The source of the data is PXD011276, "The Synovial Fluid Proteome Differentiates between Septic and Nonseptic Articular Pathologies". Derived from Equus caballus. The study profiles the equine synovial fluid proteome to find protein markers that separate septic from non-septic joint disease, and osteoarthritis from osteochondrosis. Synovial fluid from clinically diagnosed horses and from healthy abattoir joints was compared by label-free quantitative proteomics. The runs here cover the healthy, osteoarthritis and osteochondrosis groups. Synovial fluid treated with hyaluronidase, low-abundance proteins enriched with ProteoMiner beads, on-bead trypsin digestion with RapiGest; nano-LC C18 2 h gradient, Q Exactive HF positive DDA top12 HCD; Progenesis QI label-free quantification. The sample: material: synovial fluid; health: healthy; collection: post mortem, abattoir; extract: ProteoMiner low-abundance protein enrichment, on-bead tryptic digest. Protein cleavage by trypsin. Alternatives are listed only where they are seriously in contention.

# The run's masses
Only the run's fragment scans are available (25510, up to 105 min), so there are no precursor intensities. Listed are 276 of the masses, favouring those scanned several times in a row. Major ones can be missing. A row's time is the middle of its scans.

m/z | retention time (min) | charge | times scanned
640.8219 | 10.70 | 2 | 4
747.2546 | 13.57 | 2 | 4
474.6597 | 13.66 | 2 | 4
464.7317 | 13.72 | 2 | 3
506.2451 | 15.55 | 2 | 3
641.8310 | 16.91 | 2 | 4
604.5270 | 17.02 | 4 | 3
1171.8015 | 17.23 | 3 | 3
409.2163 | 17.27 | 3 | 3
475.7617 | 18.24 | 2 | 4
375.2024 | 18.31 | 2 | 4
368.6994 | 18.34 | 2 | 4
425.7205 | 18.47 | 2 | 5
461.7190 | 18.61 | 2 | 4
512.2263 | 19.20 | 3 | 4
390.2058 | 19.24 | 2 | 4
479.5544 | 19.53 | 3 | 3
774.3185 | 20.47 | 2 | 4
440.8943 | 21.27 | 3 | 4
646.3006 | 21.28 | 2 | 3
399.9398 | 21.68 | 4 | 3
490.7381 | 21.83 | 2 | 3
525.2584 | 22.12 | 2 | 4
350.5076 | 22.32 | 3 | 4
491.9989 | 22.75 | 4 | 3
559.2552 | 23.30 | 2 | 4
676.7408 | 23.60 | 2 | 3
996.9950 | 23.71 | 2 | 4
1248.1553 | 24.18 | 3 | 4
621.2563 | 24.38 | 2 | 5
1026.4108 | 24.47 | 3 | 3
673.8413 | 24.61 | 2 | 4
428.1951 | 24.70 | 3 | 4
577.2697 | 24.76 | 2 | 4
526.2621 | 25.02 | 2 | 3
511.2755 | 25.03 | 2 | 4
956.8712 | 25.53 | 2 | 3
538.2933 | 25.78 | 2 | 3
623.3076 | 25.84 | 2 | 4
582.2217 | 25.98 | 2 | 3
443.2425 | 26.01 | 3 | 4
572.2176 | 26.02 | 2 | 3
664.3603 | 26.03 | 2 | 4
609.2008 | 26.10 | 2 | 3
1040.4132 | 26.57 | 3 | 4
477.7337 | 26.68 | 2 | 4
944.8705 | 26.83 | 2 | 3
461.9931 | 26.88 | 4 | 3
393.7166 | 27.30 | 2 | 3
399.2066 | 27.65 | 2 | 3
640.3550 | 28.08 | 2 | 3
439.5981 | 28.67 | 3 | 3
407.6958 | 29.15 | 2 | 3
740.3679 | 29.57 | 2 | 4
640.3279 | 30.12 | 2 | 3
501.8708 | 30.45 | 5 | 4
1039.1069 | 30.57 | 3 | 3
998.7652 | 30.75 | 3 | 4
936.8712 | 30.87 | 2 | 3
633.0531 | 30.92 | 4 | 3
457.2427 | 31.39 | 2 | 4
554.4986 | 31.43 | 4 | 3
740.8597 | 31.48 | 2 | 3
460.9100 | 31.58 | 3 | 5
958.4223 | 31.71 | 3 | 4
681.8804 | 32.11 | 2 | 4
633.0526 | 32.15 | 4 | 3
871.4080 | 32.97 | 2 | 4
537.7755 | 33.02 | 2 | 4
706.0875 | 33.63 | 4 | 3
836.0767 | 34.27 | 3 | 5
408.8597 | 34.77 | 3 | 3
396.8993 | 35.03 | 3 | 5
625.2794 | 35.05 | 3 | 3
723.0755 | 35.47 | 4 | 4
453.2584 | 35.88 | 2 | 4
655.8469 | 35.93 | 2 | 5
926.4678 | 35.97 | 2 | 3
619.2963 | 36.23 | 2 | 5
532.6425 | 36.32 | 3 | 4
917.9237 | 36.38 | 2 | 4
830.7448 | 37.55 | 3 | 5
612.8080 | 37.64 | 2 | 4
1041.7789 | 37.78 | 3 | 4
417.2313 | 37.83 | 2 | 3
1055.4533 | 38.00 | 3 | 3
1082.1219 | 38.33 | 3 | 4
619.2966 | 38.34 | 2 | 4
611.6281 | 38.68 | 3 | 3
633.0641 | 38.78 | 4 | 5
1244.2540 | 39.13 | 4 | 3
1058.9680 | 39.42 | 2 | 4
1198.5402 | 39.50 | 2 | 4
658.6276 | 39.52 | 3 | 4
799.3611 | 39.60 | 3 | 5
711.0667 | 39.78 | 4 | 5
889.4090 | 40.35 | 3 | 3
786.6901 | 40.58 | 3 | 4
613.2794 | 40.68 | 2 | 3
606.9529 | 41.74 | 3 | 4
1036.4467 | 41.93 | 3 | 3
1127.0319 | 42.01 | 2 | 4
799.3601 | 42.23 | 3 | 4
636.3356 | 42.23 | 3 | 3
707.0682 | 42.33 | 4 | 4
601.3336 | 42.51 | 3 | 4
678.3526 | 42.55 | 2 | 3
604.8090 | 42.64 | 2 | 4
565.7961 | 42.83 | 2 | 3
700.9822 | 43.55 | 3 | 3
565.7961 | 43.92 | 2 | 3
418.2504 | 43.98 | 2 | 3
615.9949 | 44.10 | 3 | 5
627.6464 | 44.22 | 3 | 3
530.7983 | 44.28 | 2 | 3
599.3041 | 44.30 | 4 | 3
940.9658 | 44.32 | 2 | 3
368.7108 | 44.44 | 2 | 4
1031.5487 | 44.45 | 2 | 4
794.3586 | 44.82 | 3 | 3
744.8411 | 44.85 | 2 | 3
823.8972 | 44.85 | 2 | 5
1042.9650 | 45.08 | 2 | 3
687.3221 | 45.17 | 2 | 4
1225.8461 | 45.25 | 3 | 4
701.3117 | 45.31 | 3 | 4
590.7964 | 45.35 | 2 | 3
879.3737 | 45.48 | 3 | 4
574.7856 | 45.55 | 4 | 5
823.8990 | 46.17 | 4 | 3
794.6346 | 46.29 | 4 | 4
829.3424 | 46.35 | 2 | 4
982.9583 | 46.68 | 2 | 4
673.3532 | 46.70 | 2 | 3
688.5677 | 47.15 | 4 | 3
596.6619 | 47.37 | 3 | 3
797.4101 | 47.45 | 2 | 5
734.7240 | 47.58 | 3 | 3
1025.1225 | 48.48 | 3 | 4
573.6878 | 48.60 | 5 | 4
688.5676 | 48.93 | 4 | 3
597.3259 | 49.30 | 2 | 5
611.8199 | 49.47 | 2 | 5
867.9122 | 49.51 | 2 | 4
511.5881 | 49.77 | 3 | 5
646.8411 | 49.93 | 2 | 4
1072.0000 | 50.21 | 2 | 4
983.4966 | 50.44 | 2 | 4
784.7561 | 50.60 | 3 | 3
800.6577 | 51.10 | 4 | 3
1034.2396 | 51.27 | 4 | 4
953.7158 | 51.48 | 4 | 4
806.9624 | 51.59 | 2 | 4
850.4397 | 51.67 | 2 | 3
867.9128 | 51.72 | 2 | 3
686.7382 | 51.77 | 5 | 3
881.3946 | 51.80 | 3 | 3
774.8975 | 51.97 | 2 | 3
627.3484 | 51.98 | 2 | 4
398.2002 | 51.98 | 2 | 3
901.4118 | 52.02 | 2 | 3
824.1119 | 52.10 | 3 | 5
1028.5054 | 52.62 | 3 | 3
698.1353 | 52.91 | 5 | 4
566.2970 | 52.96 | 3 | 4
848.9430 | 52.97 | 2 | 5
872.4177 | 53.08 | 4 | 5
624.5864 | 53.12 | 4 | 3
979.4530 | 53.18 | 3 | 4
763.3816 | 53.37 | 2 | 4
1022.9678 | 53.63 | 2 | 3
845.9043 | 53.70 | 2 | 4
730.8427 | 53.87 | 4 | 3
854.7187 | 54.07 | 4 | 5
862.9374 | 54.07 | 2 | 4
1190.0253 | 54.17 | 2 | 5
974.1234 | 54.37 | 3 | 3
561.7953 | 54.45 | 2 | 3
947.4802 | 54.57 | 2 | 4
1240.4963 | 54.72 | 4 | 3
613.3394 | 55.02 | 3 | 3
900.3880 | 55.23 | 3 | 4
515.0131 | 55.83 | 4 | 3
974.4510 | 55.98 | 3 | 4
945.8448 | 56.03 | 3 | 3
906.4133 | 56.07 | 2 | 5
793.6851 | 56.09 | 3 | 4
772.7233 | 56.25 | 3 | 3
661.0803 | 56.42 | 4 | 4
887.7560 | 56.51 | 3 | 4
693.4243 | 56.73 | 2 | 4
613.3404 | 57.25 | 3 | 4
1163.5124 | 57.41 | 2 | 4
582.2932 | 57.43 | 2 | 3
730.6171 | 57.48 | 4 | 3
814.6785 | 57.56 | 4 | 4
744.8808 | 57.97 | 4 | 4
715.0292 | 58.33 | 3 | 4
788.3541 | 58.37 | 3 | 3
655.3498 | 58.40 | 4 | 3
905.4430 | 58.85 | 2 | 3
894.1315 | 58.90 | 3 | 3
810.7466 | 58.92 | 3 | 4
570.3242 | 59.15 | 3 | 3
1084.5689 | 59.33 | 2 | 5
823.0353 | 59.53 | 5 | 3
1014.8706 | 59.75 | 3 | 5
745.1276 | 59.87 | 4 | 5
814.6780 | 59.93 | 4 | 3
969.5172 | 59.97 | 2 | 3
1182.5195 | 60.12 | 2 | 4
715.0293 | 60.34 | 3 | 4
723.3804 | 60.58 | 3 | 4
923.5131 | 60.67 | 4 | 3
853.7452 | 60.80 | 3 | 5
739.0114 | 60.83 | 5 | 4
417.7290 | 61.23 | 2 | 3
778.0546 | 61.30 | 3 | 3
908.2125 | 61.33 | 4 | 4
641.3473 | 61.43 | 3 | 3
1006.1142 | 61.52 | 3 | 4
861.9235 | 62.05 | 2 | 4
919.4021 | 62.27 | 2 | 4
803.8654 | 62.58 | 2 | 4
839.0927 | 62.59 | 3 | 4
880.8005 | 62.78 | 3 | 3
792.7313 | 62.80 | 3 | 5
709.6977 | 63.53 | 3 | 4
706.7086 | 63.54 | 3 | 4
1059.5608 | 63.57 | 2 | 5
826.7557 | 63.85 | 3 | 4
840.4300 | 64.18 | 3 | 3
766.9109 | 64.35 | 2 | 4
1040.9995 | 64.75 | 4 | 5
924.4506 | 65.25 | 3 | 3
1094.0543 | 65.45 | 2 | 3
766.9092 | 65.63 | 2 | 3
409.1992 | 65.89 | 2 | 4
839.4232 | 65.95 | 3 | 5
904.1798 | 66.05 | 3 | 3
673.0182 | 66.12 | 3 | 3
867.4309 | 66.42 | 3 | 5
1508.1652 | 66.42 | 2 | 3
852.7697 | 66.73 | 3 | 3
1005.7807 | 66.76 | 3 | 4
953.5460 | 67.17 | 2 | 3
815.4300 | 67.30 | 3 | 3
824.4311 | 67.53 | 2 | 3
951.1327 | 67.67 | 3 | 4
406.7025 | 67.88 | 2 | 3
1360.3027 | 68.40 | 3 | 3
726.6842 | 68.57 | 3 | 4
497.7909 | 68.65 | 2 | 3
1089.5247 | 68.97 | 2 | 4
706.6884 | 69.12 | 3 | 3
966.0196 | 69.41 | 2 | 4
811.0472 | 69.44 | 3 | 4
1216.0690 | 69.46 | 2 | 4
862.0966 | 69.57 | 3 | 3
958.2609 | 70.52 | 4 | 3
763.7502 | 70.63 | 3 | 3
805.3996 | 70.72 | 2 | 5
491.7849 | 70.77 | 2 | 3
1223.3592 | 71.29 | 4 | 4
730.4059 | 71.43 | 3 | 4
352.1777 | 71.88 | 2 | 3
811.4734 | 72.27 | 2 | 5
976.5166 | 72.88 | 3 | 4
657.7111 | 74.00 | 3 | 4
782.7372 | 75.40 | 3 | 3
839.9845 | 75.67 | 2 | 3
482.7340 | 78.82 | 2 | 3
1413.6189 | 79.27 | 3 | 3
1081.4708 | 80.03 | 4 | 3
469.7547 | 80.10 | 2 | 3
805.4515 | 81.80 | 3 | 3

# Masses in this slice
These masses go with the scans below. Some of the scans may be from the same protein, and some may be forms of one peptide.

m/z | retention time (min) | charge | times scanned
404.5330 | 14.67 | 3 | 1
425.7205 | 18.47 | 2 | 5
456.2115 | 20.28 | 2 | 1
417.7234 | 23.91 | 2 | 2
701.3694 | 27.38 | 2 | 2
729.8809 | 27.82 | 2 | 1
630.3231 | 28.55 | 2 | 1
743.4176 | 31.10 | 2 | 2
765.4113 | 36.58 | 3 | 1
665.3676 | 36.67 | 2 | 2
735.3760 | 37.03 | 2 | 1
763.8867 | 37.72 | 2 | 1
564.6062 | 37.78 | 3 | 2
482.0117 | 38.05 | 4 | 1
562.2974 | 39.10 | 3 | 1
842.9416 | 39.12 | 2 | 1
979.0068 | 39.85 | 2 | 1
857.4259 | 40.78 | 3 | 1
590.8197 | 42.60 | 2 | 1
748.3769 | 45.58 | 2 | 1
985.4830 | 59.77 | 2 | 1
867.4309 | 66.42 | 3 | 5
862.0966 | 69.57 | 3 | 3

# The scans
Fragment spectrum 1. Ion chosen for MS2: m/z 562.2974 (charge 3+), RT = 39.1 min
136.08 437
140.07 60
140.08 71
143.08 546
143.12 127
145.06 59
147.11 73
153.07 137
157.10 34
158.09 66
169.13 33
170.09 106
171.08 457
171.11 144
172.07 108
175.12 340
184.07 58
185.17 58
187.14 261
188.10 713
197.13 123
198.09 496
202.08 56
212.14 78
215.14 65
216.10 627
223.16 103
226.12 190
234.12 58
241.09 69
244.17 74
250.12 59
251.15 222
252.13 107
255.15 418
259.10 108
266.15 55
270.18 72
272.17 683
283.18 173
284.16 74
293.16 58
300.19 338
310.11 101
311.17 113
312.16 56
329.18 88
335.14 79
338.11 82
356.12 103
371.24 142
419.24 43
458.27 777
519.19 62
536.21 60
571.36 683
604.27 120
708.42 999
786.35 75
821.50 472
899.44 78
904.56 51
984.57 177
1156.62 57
Fragment assignments: 175.12 [y1 +R] | 272.17 [y2 +P] | 371.24 [y3 +V] | 458.27 [y4 +S] | 571.36 [y5 +L] | 708.42 [y6 +H] | 821.50 [y7 +L] | 984.57 [y8 +Y] | 216.10 [b2 +NT] | 329.18 [b3 +L] | 158.09 [y1-NH3] | 255.15 [y2-NH3] | 198.09 [b2-H2O] | 311.17 [b3-H2O] | 312.16 [b3-NH3] | 188.10 [a2] | 143.12 [LG-CO internal] | 145.06 [GS internal] | 169.13 [VP-CO internal] | 171.11 [LG internal] | 172.07 [GN internal] | 184.07 [GGS-H2O internal] | 187.14 [TL-CO internal] | 197.13 [VP internal] | 202.08 [GGS internal] | 215.14 [TL internal] | 223.16 [LH-CO internal] | 241.09 [SGN-H2O internal] | 251.15 [LH internal] | 259.10 [SGN internal] | 266.15 [SVP-H2O internal] | 284.16 [SVP internal] | 300.19 [LSV internal] | 335.14 [GNY internal] | 136.08 [Imm-Y]
Proposed peptide: NTLGGSGNYLHLSVPR
Conf.: secure, 99%
From: Complement C3 (C3, A0A9L0RG95)

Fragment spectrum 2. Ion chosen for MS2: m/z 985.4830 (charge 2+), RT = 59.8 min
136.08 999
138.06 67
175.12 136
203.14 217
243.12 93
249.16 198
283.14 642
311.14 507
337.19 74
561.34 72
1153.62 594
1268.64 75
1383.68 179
Fragment assignments: 175.12 [y1 +R] | 561.34 [y5] | 1153.62 [y11] | 1268.64 [y12 +D] | 1383.68 [y13 +D] | 311.14 [b2 +FY] | 283.14 [a2] | 136.08 [Imm-Y]
Proposed peptide: FYYIDDPN(-nh3)GLEVTITAR
Conf.: outside chance, 35%
Other contenders: something unlisted (favoured, 65%)
From: Complement C3 (C3, A0A9L0RG95), if the peptide is right

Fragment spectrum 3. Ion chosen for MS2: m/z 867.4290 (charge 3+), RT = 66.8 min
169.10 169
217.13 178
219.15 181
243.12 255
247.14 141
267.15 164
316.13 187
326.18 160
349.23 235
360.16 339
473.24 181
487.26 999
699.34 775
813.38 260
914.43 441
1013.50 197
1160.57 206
Fragment assignments: 487.26 [y5] | 699.34 [y7 +PD] | 813.38 [y8 +N] | 914.43 [y9 +T] | 1013.50 [y10 +V] | 1160.57 [y11 +F] | 326.18 [y3-NH3] | 267.15 [a2] | 169.10 [PA internal] | 219.15 [VF-CO internal] | 247.14 [VF internal] | 316.13 [PAM(ox) internal] | 360.16 [PFD internal] | 473.24 [PFDL internal]
Proposed peptide: FFKPAM(ox)PFDLMVFVTNPDGSPAR
Conf.: uncertain, 45%
Other contenders: FFKPAMPFDLM(ox)VFVTNPDGSPAR (uncertain, 45%); something unlisted (outside chance, 10%)
The site of the modification is ambiguous.
From: Complement C3 (C3, A0A9L0RG95)

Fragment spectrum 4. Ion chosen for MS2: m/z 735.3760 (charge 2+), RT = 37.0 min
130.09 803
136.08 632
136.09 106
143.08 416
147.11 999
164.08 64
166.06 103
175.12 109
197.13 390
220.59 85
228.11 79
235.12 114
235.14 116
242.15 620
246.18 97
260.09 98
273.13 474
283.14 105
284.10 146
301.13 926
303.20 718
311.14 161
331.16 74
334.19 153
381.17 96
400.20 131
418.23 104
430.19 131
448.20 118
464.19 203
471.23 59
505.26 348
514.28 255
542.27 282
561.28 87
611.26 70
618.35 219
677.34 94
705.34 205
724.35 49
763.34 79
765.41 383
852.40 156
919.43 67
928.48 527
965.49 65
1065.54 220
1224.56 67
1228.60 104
Fragment assignments: 147.11 [y1 +K] | 246.18 [y2 +V] | 303.20 [y3 +G] | 418.23 [y4 +D] | 505.26 [y5 +S] | 618.35 [y6 +I] | 765.41 [y7 +F] | 928.48 [y8 +Y] | 1065.54 [y9 +H] | 1228.60 [y10 +Y] | 143.08 [b2 +AA] | 242.15 [b3 +V] | 542.27 [b5 +YH] | 705.34 [b6 +Y] | 852.40 [b7 +F] | 965.49 [b8 +I] | 1224.56 [b11 +SDG] | 130.09 [y1-NH3] | 514.28 [a5] | 677.34 [a6] | 260.09 [SDG internal] | 273.13 [YH-CO internal] | 283.14 [YF-CO internal] | 301.13 [YH internal] | 311.14 [YF internal] | 400.20 [VYH internal] | 448.20 [HYF internal] | 464.19 [YHY internal] | 471.23 [AVYH internal] | 561.28 [HYFI internal] | 611.26 [YHYF internal] | 136.08 [Imm-Y]
Proposed peptide: AAVYHYFISDGVK
Conf.: secure, 99%
From: Complement C3 (C3, A0A9L0RG95)

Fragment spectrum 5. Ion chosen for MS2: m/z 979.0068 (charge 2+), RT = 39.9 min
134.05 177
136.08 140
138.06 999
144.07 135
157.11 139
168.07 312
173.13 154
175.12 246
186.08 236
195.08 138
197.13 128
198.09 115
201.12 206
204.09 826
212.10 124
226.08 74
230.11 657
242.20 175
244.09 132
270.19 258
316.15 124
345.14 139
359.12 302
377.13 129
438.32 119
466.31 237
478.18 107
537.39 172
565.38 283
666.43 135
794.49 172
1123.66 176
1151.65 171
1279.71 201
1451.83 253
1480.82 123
Fragment assignments: 134.05 [y1 +D] | 377.13 [y3 +QD] | 478.18 [y4 +T] | 270.19 [b2 +RI] | 466.31 [b4 +PV] | 565.38 [b5 +V] | 666.43 [b6 +T] | 794.49 [b7 +Q] | 1151.65 [b11] | 1279.71 [b12 +Q] | 359.12 [y3-H2O] | 242.20 [a2] | 438.32 [a4] | 537.39 [a5] | 1123.66 [a11] | 345.14 [TQD internal]
Proposed peptide: RIPVVTQGSNVQSLTQDD
Conf.: secure, 99%
From: Complement C3 (C3, A0A9L0RG95)

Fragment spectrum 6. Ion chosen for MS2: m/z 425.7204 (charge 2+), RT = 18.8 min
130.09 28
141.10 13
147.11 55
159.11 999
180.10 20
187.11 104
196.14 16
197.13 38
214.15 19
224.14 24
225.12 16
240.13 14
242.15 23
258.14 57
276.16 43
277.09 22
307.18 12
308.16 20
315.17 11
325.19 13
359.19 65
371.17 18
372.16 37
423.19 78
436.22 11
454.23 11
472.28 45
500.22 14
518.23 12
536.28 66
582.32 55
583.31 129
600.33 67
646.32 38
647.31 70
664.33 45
Fragment assignments: 147.11 [y1 +K] | 276.16 [y2 +E] | 423.19 [y3 +M(ox)] | 536.28 [y4 +L] | 664.33 [y5 +Q] | 187.11 [b2 +SV] | 315.17 [b3 +Q] | 130.09 [y1-NH3] | 258.14 [y2-H2O] | 359.19 [y3-CH4SO] | 472.28 [y4-CH4SO] | 600.33 [y5-CH4SO] | 646.32 [y5-H2O] | 647.31 [y5-NH3] | 159.11 [a2] | 214.15 [QL-CO internal] | 242.15 [QL internal] | 277.09 [M(ox)E internal] | 518.23 [QLM(ox)E internal]
Proposed peptide: SVQLM(ox)EK
Conf.: secure, 99%
From: Complement C3 (C3, A0A9L0RG95)

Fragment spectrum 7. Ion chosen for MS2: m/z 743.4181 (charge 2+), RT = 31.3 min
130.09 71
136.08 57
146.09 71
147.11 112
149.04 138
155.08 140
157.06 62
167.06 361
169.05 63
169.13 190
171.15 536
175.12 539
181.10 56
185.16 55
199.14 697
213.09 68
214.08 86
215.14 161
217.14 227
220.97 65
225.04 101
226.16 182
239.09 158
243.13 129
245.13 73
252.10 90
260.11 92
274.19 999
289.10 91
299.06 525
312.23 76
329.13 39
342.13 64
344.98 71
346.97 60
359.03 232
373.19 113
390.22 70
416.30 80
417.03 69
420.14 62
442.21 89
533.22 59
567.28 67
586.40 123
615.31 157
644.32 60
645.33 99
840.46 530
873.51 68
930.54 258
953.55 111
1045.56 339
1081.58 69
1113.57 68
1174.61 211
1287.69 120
Fragment assignments: 175.12 [y1 +R] | 416.30 [y3 +LK] | 586.40 [y5 +AV] | 873.51 [y8 +TGE] | 930.54 [y9 +G] | 1045.56 [y10 +D] | 1174.61 [y11 +E] | 1287.69 [y12 +I] | 199.14 [b2 +VV] | 312.23 [b3 +I] | 171.15 [a2]
Proposed peptide: VVIEDGTGEAVLKR
Conf.: secure, 99%
From: Complement C3 (C3, A0A9L0RG95)
Likely co-fragmented peptide: IMQC(cam)LPKPEDVR (2+), giving 245.13 [b2] | 274.19 [y2] | 373.19 [b3] | 533.22 [b4] | 615.31 [y5] | 840.46 [y7] | 953.55 [y8] | 1113.57 [y9]

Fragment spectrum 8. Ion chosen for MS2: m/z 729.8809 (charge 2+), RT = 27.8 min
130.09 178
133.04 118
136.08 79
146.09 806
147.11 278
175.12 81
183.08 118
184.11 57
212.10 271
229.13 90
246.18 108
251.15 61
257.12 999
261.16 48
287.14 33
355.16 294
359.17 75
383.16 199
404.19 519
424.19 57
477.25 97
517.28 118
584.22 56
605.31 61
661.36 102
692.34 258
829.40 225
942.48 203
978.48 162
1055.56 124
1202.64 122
Fragment assignments: 147.11 [y1 +K] | 246.18 [y2 +V] | 477.25 [y4 +AC(cam)] | 605.31 [y5 +Q] | 692.34 [y6 +S] | 829.40 [y7 +H] | 942.48 [y8 +L] | 1055.56 [y9 +I] | 1202.64 [y10 +F] | 257.12 [b2 +(cam)-AQ] | 404.19 [b3 +F] | 517.28 [b4 +I] | 130.09 [y1-NH3] | 229.13 [a2] | 251.15 [LH internal] | 261.16 [FI internal] | 287.14 [SQA internal] | 424.19 [HSQA internal] | 133.04 [Imm-C(cam)]
Proposed peptide: (cam)-AQFILHSQAC(cam)VK
Conf.: favoured, 75%
Other contenders: something unlisted (outside chance, 25%)
From: Complement C3 (C3, A0A9L0RG95), if the peptide is right

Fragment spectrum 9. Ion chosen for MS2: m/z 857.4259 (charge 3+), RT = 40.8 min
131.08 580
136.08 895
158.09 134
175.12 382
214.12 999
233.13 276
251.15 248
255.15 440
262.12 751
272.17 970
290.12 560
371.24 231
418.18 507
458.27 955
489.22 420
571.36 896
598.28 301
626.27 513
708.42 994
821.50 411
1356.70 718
Relative to scan 1, this peptide measures about 885.39 Da heavier. Recurring here: scan 1's y1, y2, y3, y4, y5, y6 and y7.
Fragment assignments: 175.12 [y1 +R] | 272.17 [y2 +P] | 371.24 [y3 +V] | 458.27 [y4 +S] | 571.36 [y5 +L] | 708.42 [y6 +H] | 821.50 [y7 +L] | 1356.70 [y13] | 290.12 [b2 +(cam)-TM] | 418.18 [b3 +Q] | 489.22 [b4 +A] | 626.27 [b5 +H] | 158.09 [y1-NH3] | 255.15 [y2-NH3] | 131.08 [a1] | 262.12 [a2] | 598.28 [a5] | 251.15 [LH internal] | 136.08 [Imm-Y]
Proposed peptide: (cam)-TMQAHPYNTLGGSGNYLHLSVPR
Conf.: favoured, 75%
Other contenders: something unlisted (outside chance, 25%)
From: Complement C3 (C3, A0A9L0RG95), if the peptide is right

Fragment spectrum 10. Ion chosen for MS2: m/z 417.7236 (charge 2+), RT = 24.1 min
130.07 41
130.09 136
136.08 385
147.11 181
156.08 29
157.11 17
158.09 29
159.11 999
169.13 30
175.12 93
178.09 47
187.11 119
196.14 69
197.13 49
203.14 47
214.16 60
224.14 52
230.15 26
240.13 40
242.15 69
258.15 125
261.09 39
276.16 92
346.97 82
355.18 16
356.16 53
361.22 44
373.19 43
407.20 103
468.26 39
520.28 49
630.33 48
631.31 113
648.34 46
Relative to scan 6, the neutral mass is about 15.99 Da lighter. The peaks in common include that scan's b2, y1 and y2. Shifted by that mass: scan 6's y3 to 407.20, y4 to 520.28, y5 to 648.34.
Fragment assignments: 147.11 [y1 +K] | 276.16 [y2 +E] | 407.20 [y3 +M] | 520.28 [y4 +L] | 648.34 [y5 +Q] | 187.11 [b2 +SV] | 130.09 [y1-NH3] | 258.15 [y2-H2O] | 630.33 [y5-H2O] | 631.31 [y5-NH3] | 159.11 [a2] | 214.16 [QL-CO internal] | 242.15 [QL internal] | 261.09 [ME internal] | 373.19 [QLM internal]
Proposed peptide: SVQLMEK
Conf.: secure, 99%
From: Complement C3 (C3, A0A9L0RG95)

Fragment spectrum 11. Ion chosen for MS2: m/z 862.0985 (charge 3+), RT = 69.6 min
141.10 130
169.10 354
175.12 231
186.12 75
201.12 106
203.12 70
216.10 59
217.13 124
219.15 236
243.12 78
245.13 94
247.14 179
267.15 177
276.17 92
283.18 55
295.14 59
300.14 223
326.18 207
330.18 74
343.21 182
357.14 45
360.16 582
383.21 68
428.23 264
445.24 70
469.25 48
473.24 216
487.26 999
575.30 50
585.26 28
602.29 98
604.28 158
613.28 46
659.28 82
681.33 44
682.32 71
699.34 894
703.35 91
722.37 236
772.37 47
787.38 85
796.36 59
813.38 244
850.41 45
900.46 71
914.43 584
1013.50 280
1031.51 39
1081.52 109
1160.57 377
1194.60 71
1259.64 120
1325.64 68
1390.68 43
Fragment assignments: 175.12 [y1 +R] | 343.21 [y3 +PA] | 487.26 [y5 +GS] | 602.29 [y6 +D] | 699.34 [y7 +P] | 813.38 [y8 +N] | 914.43 [y9 +T] | 1013.50 [y10 +V] | 1160.57 [y11 +F] | 1259.64 [y12 +V] | 1390.68 [y13 +M] | 295.14 [b2 +FF] | 722.37 [b6] | 1081.52 [b9 +PFD] | 1194.60 [b10 +L] | 1325.64 [b11 +M] | 326.18 [y3-NH3] | 469.25 [y5-H2O] | 585.26 [y6-NH3] | 681.33 [y7-H2O] | 682.32 [y7-NH3] | 796.36 [y8-NH3] | 267.15 [a2] | 141.10 [PA-CO internal] | 169.10 [PA internal] | 201.12 [VT internal] | 216.10 [TN internal] | 217.13 [PF-CO internal] | 219.15 [VF-CO internal] | 245.13 [PF internal] | 247.14 [VF internal] | 276.17 [FK internal] | 300.14 [PAM internal] | 357.14 [PDGS internal] | 360.16 [PFD internal] | 428.23 [KPAM internal] | 473.24 [PFDL internal] | 604.28 [PFDLM internal] | 659.28 [PAMPFD internal] | 703.35 [PFDLMV internal]
Proposed peptide: FFKPAMPFDLMVFVTNPDGSPAR
Conf.: secure, 99%
From: Complement C3 (C3, A0A9L0RG95)

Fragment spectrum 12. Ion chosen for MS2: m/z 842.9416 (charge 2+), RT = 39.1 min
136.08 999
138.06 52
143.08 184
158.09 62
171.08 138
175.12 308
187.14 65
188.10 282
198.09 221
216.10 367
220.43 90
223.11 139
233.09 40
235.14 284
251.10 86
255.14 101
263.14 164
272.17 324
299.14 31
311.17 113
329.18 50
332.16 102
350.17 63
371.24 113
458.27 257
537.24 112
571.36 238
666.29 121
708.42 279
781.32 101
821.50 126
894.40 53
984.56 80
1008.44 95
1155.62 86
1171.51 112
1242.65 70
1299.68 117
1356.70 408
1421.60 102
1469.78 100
The same neutral mass as scan 1, in a different charge state and at about the same time. The peaks in common include that scan's y1, y2, y3, y4, y5, y6, y7 and y8.
Fragment assignments: 175.12 [y1 +R] | 272.17 [y2 +P] | 371.24 [y3 +V] | 458.27 [y4 +S] | 571.36 [y5 +L] | 708.42 [y6 +H] | 821.50 [y7 +L] | 984.56 [y8 +Y] | 1155.62 [y10 +GN] | 1242.65 [y11 +S] | 1299.68 [y12 +G] | 1356.70 [y13 +G] | 1469.78 [y14 +L] | 216.10 [b2 +NT] | 329.18 [b3 +L] | 158.09 [y1-NH3] | 255.14 [y2-NH3] | 198.09 [b2-H2O] | 311.17 [b3-H2O] | 188.10 [a2] | 136.08 [Imm-Y]
Proposed peptide: NTLGGSGNYLHLSVPR
Conf.: secure, 99%
From: Complement C3 (C3, A0A9L0RG95)

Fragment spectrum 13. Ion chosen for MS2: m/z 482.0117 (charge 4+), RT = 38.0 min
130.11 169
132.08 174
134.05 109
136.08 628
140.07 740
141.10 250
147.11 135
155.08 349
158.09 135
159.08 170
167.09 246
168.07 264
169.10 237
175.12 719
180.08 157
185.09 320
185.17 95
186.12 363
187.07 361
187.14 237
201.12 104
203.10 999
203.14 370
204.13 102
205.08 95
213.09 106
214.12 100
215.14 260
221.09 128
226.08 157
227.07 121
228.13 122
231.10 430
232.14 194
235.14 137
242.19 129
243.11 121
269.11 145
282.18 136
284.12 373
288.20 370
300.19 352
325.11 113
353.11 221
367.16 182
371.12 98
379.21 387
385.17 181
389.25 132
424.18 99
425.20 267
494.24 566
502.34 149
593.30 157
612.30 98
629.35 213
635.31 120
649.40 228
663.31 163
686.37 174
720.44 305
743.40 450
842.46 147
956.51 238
Fragment assignments: 175.12 [y1 +R] | 288.20 [y2 +L] | 629.35 [y4 +FH(cam)] | 743.40 [y5 +N] | 842.46 [y6 +V] | 956.51 [y7 +N] | 231.10 [b2 +TE] | 158.09 [y1-NH3] | 213.09 [b2-H2O] | 203.10 [a2] | 284.12 [PGE internal] | 385.17 [PGET internal] | 612.30 [PGETLN internal]
Proposed peptide: TELKPGETLNVNFH(cam)LR
Conf.: uncertain, 40%
Other contenders: something unlisted (uncertain, 60%)
From: Complement C3 (C3, A0A9L0RG95), if the peptide is right

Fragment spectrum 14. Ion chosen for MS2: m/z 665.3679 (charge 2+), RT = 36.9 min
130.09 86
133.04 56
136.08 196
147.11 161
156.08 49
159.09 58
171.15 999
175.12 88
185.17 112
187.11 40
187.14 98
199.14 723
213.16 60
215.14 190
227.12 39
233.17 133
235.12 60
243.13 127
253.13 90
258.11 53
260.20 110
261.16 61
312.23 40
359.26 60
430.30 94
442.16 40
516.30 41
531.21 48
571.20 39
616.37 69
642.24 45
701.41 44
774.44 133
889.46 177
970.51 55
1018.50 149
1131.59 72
Relative to scan 7, the neutral mass is about 156.10 Da lighter. Recurring here: scan 7's b2 and b3. Moved by the same mass: that scan's y3 to 260.20 (y2 here), y5 to 430.30 (y4 here), y9 to 774.44 (y8 here), y10 to 889.46 (y9 here), y11 to 1018.50 (y10 here).
Fragment assignments: 147.11 [y1 +K] | 260.20 [y2 +L] | 359.26 [y3 +V] | 430.30 [y4 +A] | 616.37 [y6 +GE] | 774.44 [y8 +GT] | 889.46 [y9 +D] | 1018.50 [y10 +E] | 1131.59 [y11 +I] | 199.14 [b2 +VV] | 312.23 [b3 +I] | 130.09 [y1-NH3] | 171.15 [a2] | 185.17 [VI-CO internal] | 213.16 [VI internal] | 215.14 [IE-CO internal] | 243.13 [IE internal] | 258.11 [GEA internal]
Proposed peptide: VVIEDGTGEAVLK
Conf.: secure, 99%
From: Complement C3 (C3, A0A9L0RG95)

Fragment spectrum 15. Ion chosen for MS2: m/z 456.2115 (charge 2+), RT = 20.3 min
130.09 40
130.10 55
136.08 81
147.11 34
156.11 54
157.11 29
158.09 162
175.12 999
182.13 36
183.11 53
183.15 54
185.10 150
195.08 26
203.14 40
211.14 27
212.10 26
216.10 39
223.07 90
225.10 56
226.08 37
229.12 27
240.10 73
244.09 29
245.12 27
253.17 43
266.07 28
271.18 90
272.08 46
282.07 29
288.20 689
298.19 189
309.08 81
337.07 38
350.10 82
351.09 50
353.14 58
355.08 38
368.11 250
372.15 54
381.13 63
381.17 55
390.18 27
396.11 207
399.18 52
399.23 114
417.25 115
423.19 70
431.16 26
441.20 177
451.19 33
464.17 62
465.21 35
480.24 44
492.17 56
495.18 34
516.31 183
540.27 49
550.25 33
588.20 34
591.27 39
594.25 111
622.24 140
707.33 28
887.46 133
Fragment assignments: 175.12 [y1 +R] | 288.20 [y2 +I] | 417.25 [y3 +E] | 516.31 [y4 +V] | 396.11 [b3 +NE(al)Q] | 495.18 [b4 +V] | 157.11 [y1-H2O] | 158.09 [y1-NH3] | 271.18 [y2-NH3] | 399.23 [y3-H2O] | 368.11 [a3] | 229.12 [VE internal] | 282.07 [E(al)Q internal] | 381.13 [E(al)QV internal]
Proposed peptide: NEQVEIR + an aluminium ion in place of three protons (+23.958 Da) (site open)
Conf.: probable, 90%
From: Complement C3 (C3, A0A9L0RG95)

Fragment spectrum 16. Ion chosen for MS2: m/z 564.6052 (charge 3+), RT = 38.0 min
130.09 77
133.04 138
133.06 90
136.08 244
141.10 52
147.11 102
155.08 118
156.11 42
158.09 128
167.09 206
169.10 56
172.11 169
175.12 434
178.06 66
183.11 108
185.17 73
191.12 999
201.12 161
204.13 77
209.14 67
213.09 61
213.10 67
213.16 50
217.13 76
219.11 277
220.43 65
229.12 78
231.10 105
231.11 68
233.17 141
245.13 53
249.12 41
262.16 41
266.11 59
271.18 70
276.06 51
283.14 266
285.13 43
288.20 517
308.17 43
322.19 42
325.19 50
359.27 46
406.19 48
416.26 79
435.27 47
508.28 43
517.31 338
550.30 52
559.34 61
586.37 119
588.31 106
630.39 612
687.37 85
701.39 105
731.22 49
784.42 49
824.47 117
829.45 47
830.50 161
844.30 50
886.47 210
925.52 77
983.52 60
Fragment assignments: 175.12 [y1 +R] | 288.20 [y2 +L] | 416.26 [y3 +Q] | 517.31 [y4 +T] | 630.39 [y5 +I] | 824.47 [y6 +H(cam)] | 925.52 [y7 +T] | 219.11 [b2 +AF] | 158.09 [y1-NH3] | 271.18 [y2-NH3] | 191.12 [a2] | 201.12 [LD-CO internal] | 229.12 [LD internal] | 276.06 [DC(cam) internal] | 308.17 [H(cam)I internal] | 133.04 [Imm-C(cam)]
Proposed peptide: AFLDC(cam)C(cam)TH(cam)ITQLR
Conf.: probable, 90%
From: Complement C3 (C3, A0A9L0RG95)

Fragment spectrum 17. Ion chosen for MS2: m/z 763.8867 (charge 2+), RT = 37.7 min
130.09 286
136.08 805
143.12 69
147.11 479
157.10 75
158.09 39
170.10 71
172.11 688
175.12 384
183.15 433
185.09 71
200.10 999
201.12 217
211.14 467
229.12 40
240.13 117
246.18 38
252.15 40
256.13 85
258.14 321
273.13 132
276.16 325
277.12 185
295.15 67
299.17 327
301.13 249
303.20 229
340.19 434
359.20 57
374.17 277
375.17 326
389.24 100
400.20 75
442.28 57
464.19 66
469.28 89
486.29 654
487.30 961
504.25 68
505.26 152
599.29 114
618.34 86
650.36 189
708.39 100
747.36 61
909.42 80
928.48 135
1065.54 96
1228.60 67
Against scan 4, the neutral mass is about 57.02 Da heavier. Shared peaks include scan 4's y1, y2, y3, y5, y6, y8, y9 and y10. Shifted by that mass: scan 4's b2 to 200.10, b3 to 299.17, b5 to 599.29, b7 to 909.42.
Fragment assignments: 147.11 [y1 +K] | 246.18 [y2 +V] | 303.20 [y3 +G] | 505.26 [y5 +SD] | 618.34 [y6 +I] | 928.48 [y8 +YF] | 1065.54 [y9 +H] | 1228.60 [y10 +Y] | 200.10 [b2 +(cam)-AA] | 299.17 [b3 +V] | 599.29 [b5 +YH] | 909.42 [b7 +YF] | 130.09 [y1-NH3] | 172.11 [a2] | 400.20 [VYH internal] | 464.19 [YHY internal] | 136.08 [Imm-Y]
Proposed peptide: (cam)-AAVYHYFISDGVK
Conf.: favoured, 65%
Other contenders: something unlisted (outside chance, 35%)
From: Complement C3 (C3, A0A9L0RG95), if the peptide is right

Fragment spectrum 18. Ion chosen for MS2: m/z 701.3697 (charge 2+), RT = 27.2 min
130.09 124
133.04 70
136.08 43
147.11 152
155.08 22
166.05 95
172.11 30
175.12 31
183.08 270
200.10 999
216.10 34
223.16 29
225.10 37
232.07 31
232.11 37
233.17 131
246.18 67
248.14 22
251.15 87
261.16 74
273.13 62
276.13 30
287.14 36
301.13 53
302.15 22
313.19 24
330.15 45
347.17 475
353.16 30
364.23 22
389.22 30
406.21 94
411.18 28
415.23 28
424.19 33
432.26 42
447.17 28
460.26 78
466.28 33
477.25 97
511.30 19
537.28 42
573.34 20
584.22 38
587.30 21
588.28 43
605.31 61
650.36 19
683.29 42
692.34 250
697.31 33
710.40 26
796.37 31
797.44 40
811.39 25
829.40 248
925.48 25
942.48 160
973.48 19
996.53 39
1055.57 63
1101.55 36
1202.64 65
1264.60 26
Fragment assignments: 147.11 [y1 +K] | 246.18 [y2 +V] | 406.21 [y3 +C(cam)] | 477.25 [y4 +A] | 605.31 [y5 +Q] | 692.34 [y6 +S] | 829.40 [y7 +H] | 942.48 [y8 +L] | 1055.57 [y9 +I] | 1202.64 [y10 +F] | 200.10 [b2 +AQ] | 347.17 [b3 +F] | 460.26 [b4 +I] | 573.34 [b5 +L] | 710.40 [b6 +H] | 797.44 [b7 +S] | 996.53 [b9 +QA] | 130.09 [y1-NH3] | 588.28 [y5-NH3] | 811.39 [y7-H2O] | 183.08 [b2-NH3] | 330.15 [b3-NH3] | 172.11 [a2] | 432.26 [a4] | 216.10 [SQ internal] | 223.16 [LH-CO internal] | 225.10 [HS internal] | 232.07 [AC(cam) internal] | 233.17 [FI-CO internal] | 248.14 [QF-CO internal] | 251.15 [LH internal] | 261.16 [FI internal] | 276.13 [QF internal] | 287.14 [SQA internal] | 353.16 [HSQ internal] | 364.23 [ILH internal] | 389.22 [QFI internal] | 424.19 [HSQA internal] | 447.17 [SQAC(cam) internal] | 511.30 [FILH internal] | 133.04 [Imm-C(cam)]
Proposed peptide: AQFILHSQAC(cam)VK
Conf.: secure, 99%
From: Complement C3 (C3, A0A9L0RG95)

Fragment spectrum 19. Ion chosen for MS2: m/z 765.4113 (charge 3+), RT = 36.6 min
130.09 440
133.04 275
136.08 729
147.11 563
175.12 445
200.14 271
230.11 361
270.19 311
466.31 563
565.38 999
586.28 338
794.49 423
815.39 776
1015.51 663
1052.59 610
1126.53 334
Fragment assignments: 147.11 [y1 +K] | 586.28 [y6] | 815.39 [y8 +TQ] | 1015.51 [y10 +SL] | 270.19 [b2 +RI] | 466.31 [b4 +PV] | 565.38 [b5 +V] | 794.49 [b7 +TQ] | 1052.59 [b10 +GSN] | 130.09 [y1-NH3] | 200.14 [y2-H2O] | 1126.53 [y11-NH3] | 175.12 [b3-H2O²⁺] | 230.11 [TQ internal]
Proposed peptide: RIPVVTQGSNVQSLTQD(-h2o)DGVAK
Conf.: outside chance, 20%
Other contenders: RIPVVTQGSNVQSLTQDD(-h2o)GVAK (outside chance, 20%); something unlisted (uncertain, 60%)
The site of the modification is ambiguous.
From: Complement C3 (C3, A0A9L0RG95), if the peptide is right

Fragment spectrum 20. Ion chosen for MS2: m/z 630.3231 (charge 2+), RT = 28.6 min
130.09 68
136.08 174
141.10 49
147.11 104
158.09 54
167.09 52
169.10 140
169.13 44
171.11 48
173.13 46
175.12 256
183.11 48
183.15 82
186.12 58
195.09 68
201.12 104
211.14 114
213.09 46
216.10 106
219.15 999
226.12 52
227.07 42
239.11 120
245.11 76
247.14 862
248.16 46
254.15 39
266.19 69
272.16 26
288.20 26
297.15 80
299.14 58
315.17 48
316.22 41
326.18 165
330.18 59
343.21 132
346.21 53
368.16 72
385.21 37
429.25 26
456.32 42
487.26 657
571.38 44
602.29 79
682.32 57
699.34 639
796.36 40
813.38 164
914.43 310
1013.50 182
Against scan 11, this peptide measures about 1324.64 Da lighter. Recurring here: that scan's y1, y3, y5, y6, y7, y8, y9 and y10.
Fragment assignments: 175.12 [y1 +R] | 343.21 [y3 +PA] | 487.26 [y5 +GS] | 602.29 [y6 +D] | 699.34 [y7 +P] | 813.38 [y8 +N] | 914.43 [y9 +T] | 1013.50 [y10 +V] | 247.14 [b2 +VF] | 346.21 [b3 +V] | 158.09 [y1-NH3] | 326.18 [y3-NH3] | 682.32 [y7-NH3] | 796.36 [y8-NH3] | 429.25 [b4-H2O] | 219.15 [a2] | 141.10 [PA-CO internal] | 169.10 [PA internal] | 173.13 [VT-CO internal] | 183.11 [VT-H2O internal] | 201.12 [VT internal] | 213.09 [PD internal] | 216.10 [TN internal] | 297.15 [VTN-H2O internal] | 315.17 [VTN internal]
Proposed peptide: VFVTNPDGSPAR
Conf.: secure, 99%
From: Complement C3 (C3, A0A9L0RG95)

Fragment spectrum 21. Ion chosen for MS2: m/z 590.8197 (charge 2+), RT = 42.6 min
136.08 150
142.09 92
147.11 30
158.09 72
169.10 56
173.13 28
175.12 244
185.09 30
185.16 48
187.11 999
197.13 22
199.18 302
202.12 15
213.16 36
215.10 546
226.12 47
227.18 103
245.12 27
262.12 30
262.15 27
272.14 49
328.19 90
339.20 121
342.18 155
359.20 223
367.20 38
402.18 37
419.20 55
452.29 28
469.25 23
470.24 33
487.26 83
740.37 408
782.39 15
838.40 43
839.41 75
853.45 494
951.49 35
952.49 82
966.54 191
Fragment assignments: 175.12 [y1 +R] | 262.15 [y2 +S] | 359.20 [y3 +P] | 487.26 [y4 +Q] | 740.37 [y7 +N(-nh3)GV] | 853.45 [y8 +L] | 966.54 [y9 +L] | 215.10 [b2 +DV] | 328.19 [b3 +L] | 158.09 [y1-NH3] | 245.12 [y2-NH3] | 342.18 [y3-NH3] | 469.25 [y4-H2O] | 470.24 [y4-NH3] | 187.11 [a2] | 185.09 [PS internal] | 185.16 [VL-CO internal] | 199.18 [LL-CO internal] | 213.16 [VL internal] | 226.12 [QP internal] | 227.18 [LL internal] | 367.20 [LN(-nh3)GV internal]
Proposed peptide: DVLLN(-nh3)GVQPSR
Conf.: favoured, 70%
Other contenders: something unlisted (outside chance, 30%)
From: Complement C3 (C3, A0A9L0RG95), if the peptide is right

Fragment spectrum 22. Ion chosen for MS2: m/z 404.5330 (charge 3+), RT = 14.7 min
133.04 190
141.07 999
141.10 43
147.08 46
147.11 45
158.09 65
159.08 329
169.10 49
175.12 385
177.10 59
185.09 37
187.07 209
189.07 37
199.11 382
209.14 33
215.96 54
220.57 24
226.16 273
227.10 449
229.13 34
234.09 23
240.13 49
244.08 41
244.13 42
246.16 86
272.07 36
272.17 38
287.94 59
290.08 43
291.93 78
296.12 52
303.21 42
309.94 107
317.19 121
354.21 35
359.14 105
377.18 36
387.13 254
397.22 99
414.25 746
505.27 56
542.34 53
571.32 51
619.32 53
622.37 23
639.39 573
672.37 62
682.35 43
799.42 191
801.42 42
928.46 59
Fragment assignments: 175.12 [y1 +R] | 246.16 [y2 +A] | 317.19 [y3 +A] | 414.25 [y4 +P] | 542.34 [y5 +K] | 639.39 [y6 +P] | 799.42 [y7 +C(cam)] | 928.46 [y8 +E] | 187.07 [b2 +AD] | 158.09 [y1-NH3] | 229.13 [y2-NH3] | 397.22 [y4-NH3] | 622.37 [y6-NH3] | 159.08 [a2] | 141.10 [PA-CO internal] | 169.10 [PA internal] | 199.11 [PE-CO internal] | 226.16 [PK internal] | 227.10 [PE internal] | 240.13 [PAA internal] | 272.07 [EC(cam)-H2O internal] | 290.08 [EC(cam) internal] | 387.13 [PEC(cam) internal] | 133.04 [Imm-C(cam)]
Proposed peptide: ADPEC(cam)PKPAAR
Conf.: secure, 99%
From: Complement C3 (C3, A0A9L0RG95)

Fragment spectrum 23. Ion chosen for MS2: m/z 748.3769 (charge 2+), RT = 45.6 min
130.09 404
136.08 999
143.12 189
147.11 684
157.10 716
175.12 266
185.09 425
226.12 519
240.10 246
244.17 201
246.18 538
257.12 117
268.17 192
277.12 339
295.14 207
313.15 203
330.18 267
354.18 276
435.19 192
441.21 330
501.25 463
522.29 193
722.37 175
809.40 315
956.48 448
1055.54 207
Fragment assignments: 147.11 [y1 +K] | 246.18 [y2 +V] | 522.29 [y4 +FE] | 722.37 [y6 +AE] | 809.40 [y7 +S] | 956.48 [y8 +F] | 1055.54 [y9 +V] | 185.09 [b2 +SP] | 313.15 [b3 +Q] | 441.21 [b4 +Q] | 130.09 [y1-NH3] | 295.14 [b3-H2O] | 157.10 [a2] | 226.12 [PQ internal] | 257.12 [QQ internal] | 277.12 [EF internal] | 354.18 [PQQ internal] | 435.19 [FSAE internal]
Proposed peptide: SPQQVFSAEFEVK
Conf.: secure, 99%
From: Complement C3 (C3, A0A9L0RG95)

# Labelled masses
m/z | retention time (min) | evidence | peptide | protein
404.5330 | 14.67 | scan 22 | ADPEC(cam)PKPAAR | Complement C3 (A0A9L0RG95)
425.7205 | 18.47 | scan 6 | SVQLM(ox)EK | Complement C3 (A0A9L0RG95)
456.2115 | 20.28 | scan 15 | NEQVEIR, carrying an aluminium ion in place of three protons (+23.958 Da) at an undetermined site | Complement C3 (A0A9L0RG95)
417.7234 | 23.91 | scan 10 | SVQLMEK | Complement C3 (A0A9L0RG95)
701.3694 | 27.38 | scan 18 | AQFILHSQAC(cam)VK | Complement C3 (A0A9L0RG95)
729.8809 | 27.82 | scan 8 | (cam)-AQFILHSQAC(cam)VK (uncertain) | Complement C3 (A0A9L0RG95), if the peptide is right
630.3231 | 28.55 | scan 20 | VFVTNPDGSPAR | Complement C3 (A0A9L0RG95)
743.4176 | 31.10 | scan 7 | VVIEDGTGEAVLKR | Complement C3 (A0A9L0RG95)
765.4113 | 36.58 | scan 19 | RIPVVTQGSNVQSLTQD(-h2o)DGVAK (only a guess) | Complement C3 (A0A9L0RG95), if the peptide is right
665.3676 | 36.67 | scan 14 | VVIEDGTGEAVLK | Complement C3 (A0A9L0RG95)
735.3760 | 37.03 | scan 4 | AAVYHYFISDGVK | Complement C3 (A0A9L0RG95)
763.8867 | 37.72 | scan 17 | (cam)-AAVYHYFISDGVK (uncertain) | Complement C3 (A0A9L0RG95), if the peptide is right
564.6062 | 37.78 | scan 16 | AFLDC(cam)C(cam)TH(cam)ITQLR | Complement C3 (A0A9L0RG95)
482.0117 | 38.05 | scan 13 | TELKPGETLNVNFH(cam)LR (only a guess) | Complement C3 (A0A9L0RG95), if the peptide is right
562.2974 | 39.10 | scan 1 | NTLGGSGNYLHLSVPR | Complement C3 (A0A9L0RG95)
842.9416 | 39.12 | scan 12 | NTLGGSGNYLHLSVPR | Complement C3 (A0A9L0RG95)
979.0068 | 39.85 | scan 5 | RIPVVTQGSNVQSLTQDD | Complement C3 (A0A9L0RG95)
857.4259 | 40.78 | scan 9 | (cam)-TMQAHPYNTLGGSGNYLHLSVPR (uncertain) | Complement C3 (A0A9L0RG95), if the peptide is right
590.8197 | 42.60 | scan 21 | DVLLN(-nh3)GVQPSR (uncertain) | Complement C3 (A0A9L0RG95), if the peptide is right
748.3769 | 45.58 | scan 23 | SPQQVFSAEFEVK | Complement C3 (A0A9L0RG95)
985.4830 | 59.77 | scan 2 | FYYIDDPN(-nh3)GLEVTITAR (only a guess) | Complement C3 (A0A9L0RG95), if the peptide is right
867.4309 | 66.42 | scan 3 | FFKPAM(ox)PFDLMVFVTNPDGSPAR (site uncertain) | Complement C3 (A0A9L0RG95)
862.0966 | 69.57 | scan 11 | FFKPAMPFDLMVFVTNPDGSPAR | Complement C3 (A0A9L0RG95)

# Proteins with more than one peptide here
- Scans 1, 3, 4, 5, 6, 7, 10, 11, 12, 14, 15, 16, 18, 20, 22 and 23: 13 peptides of Complement C3 (C3, A0A9L0RG95). These scans cover residues 286-298, 364-377, 436-476, 519-534, 730-740, 744-750, 784-808, 915-921 and 987-999 of its 1736 residues. Scans 2, 8, 9, 13, 17, 19 and 21 may belong here too.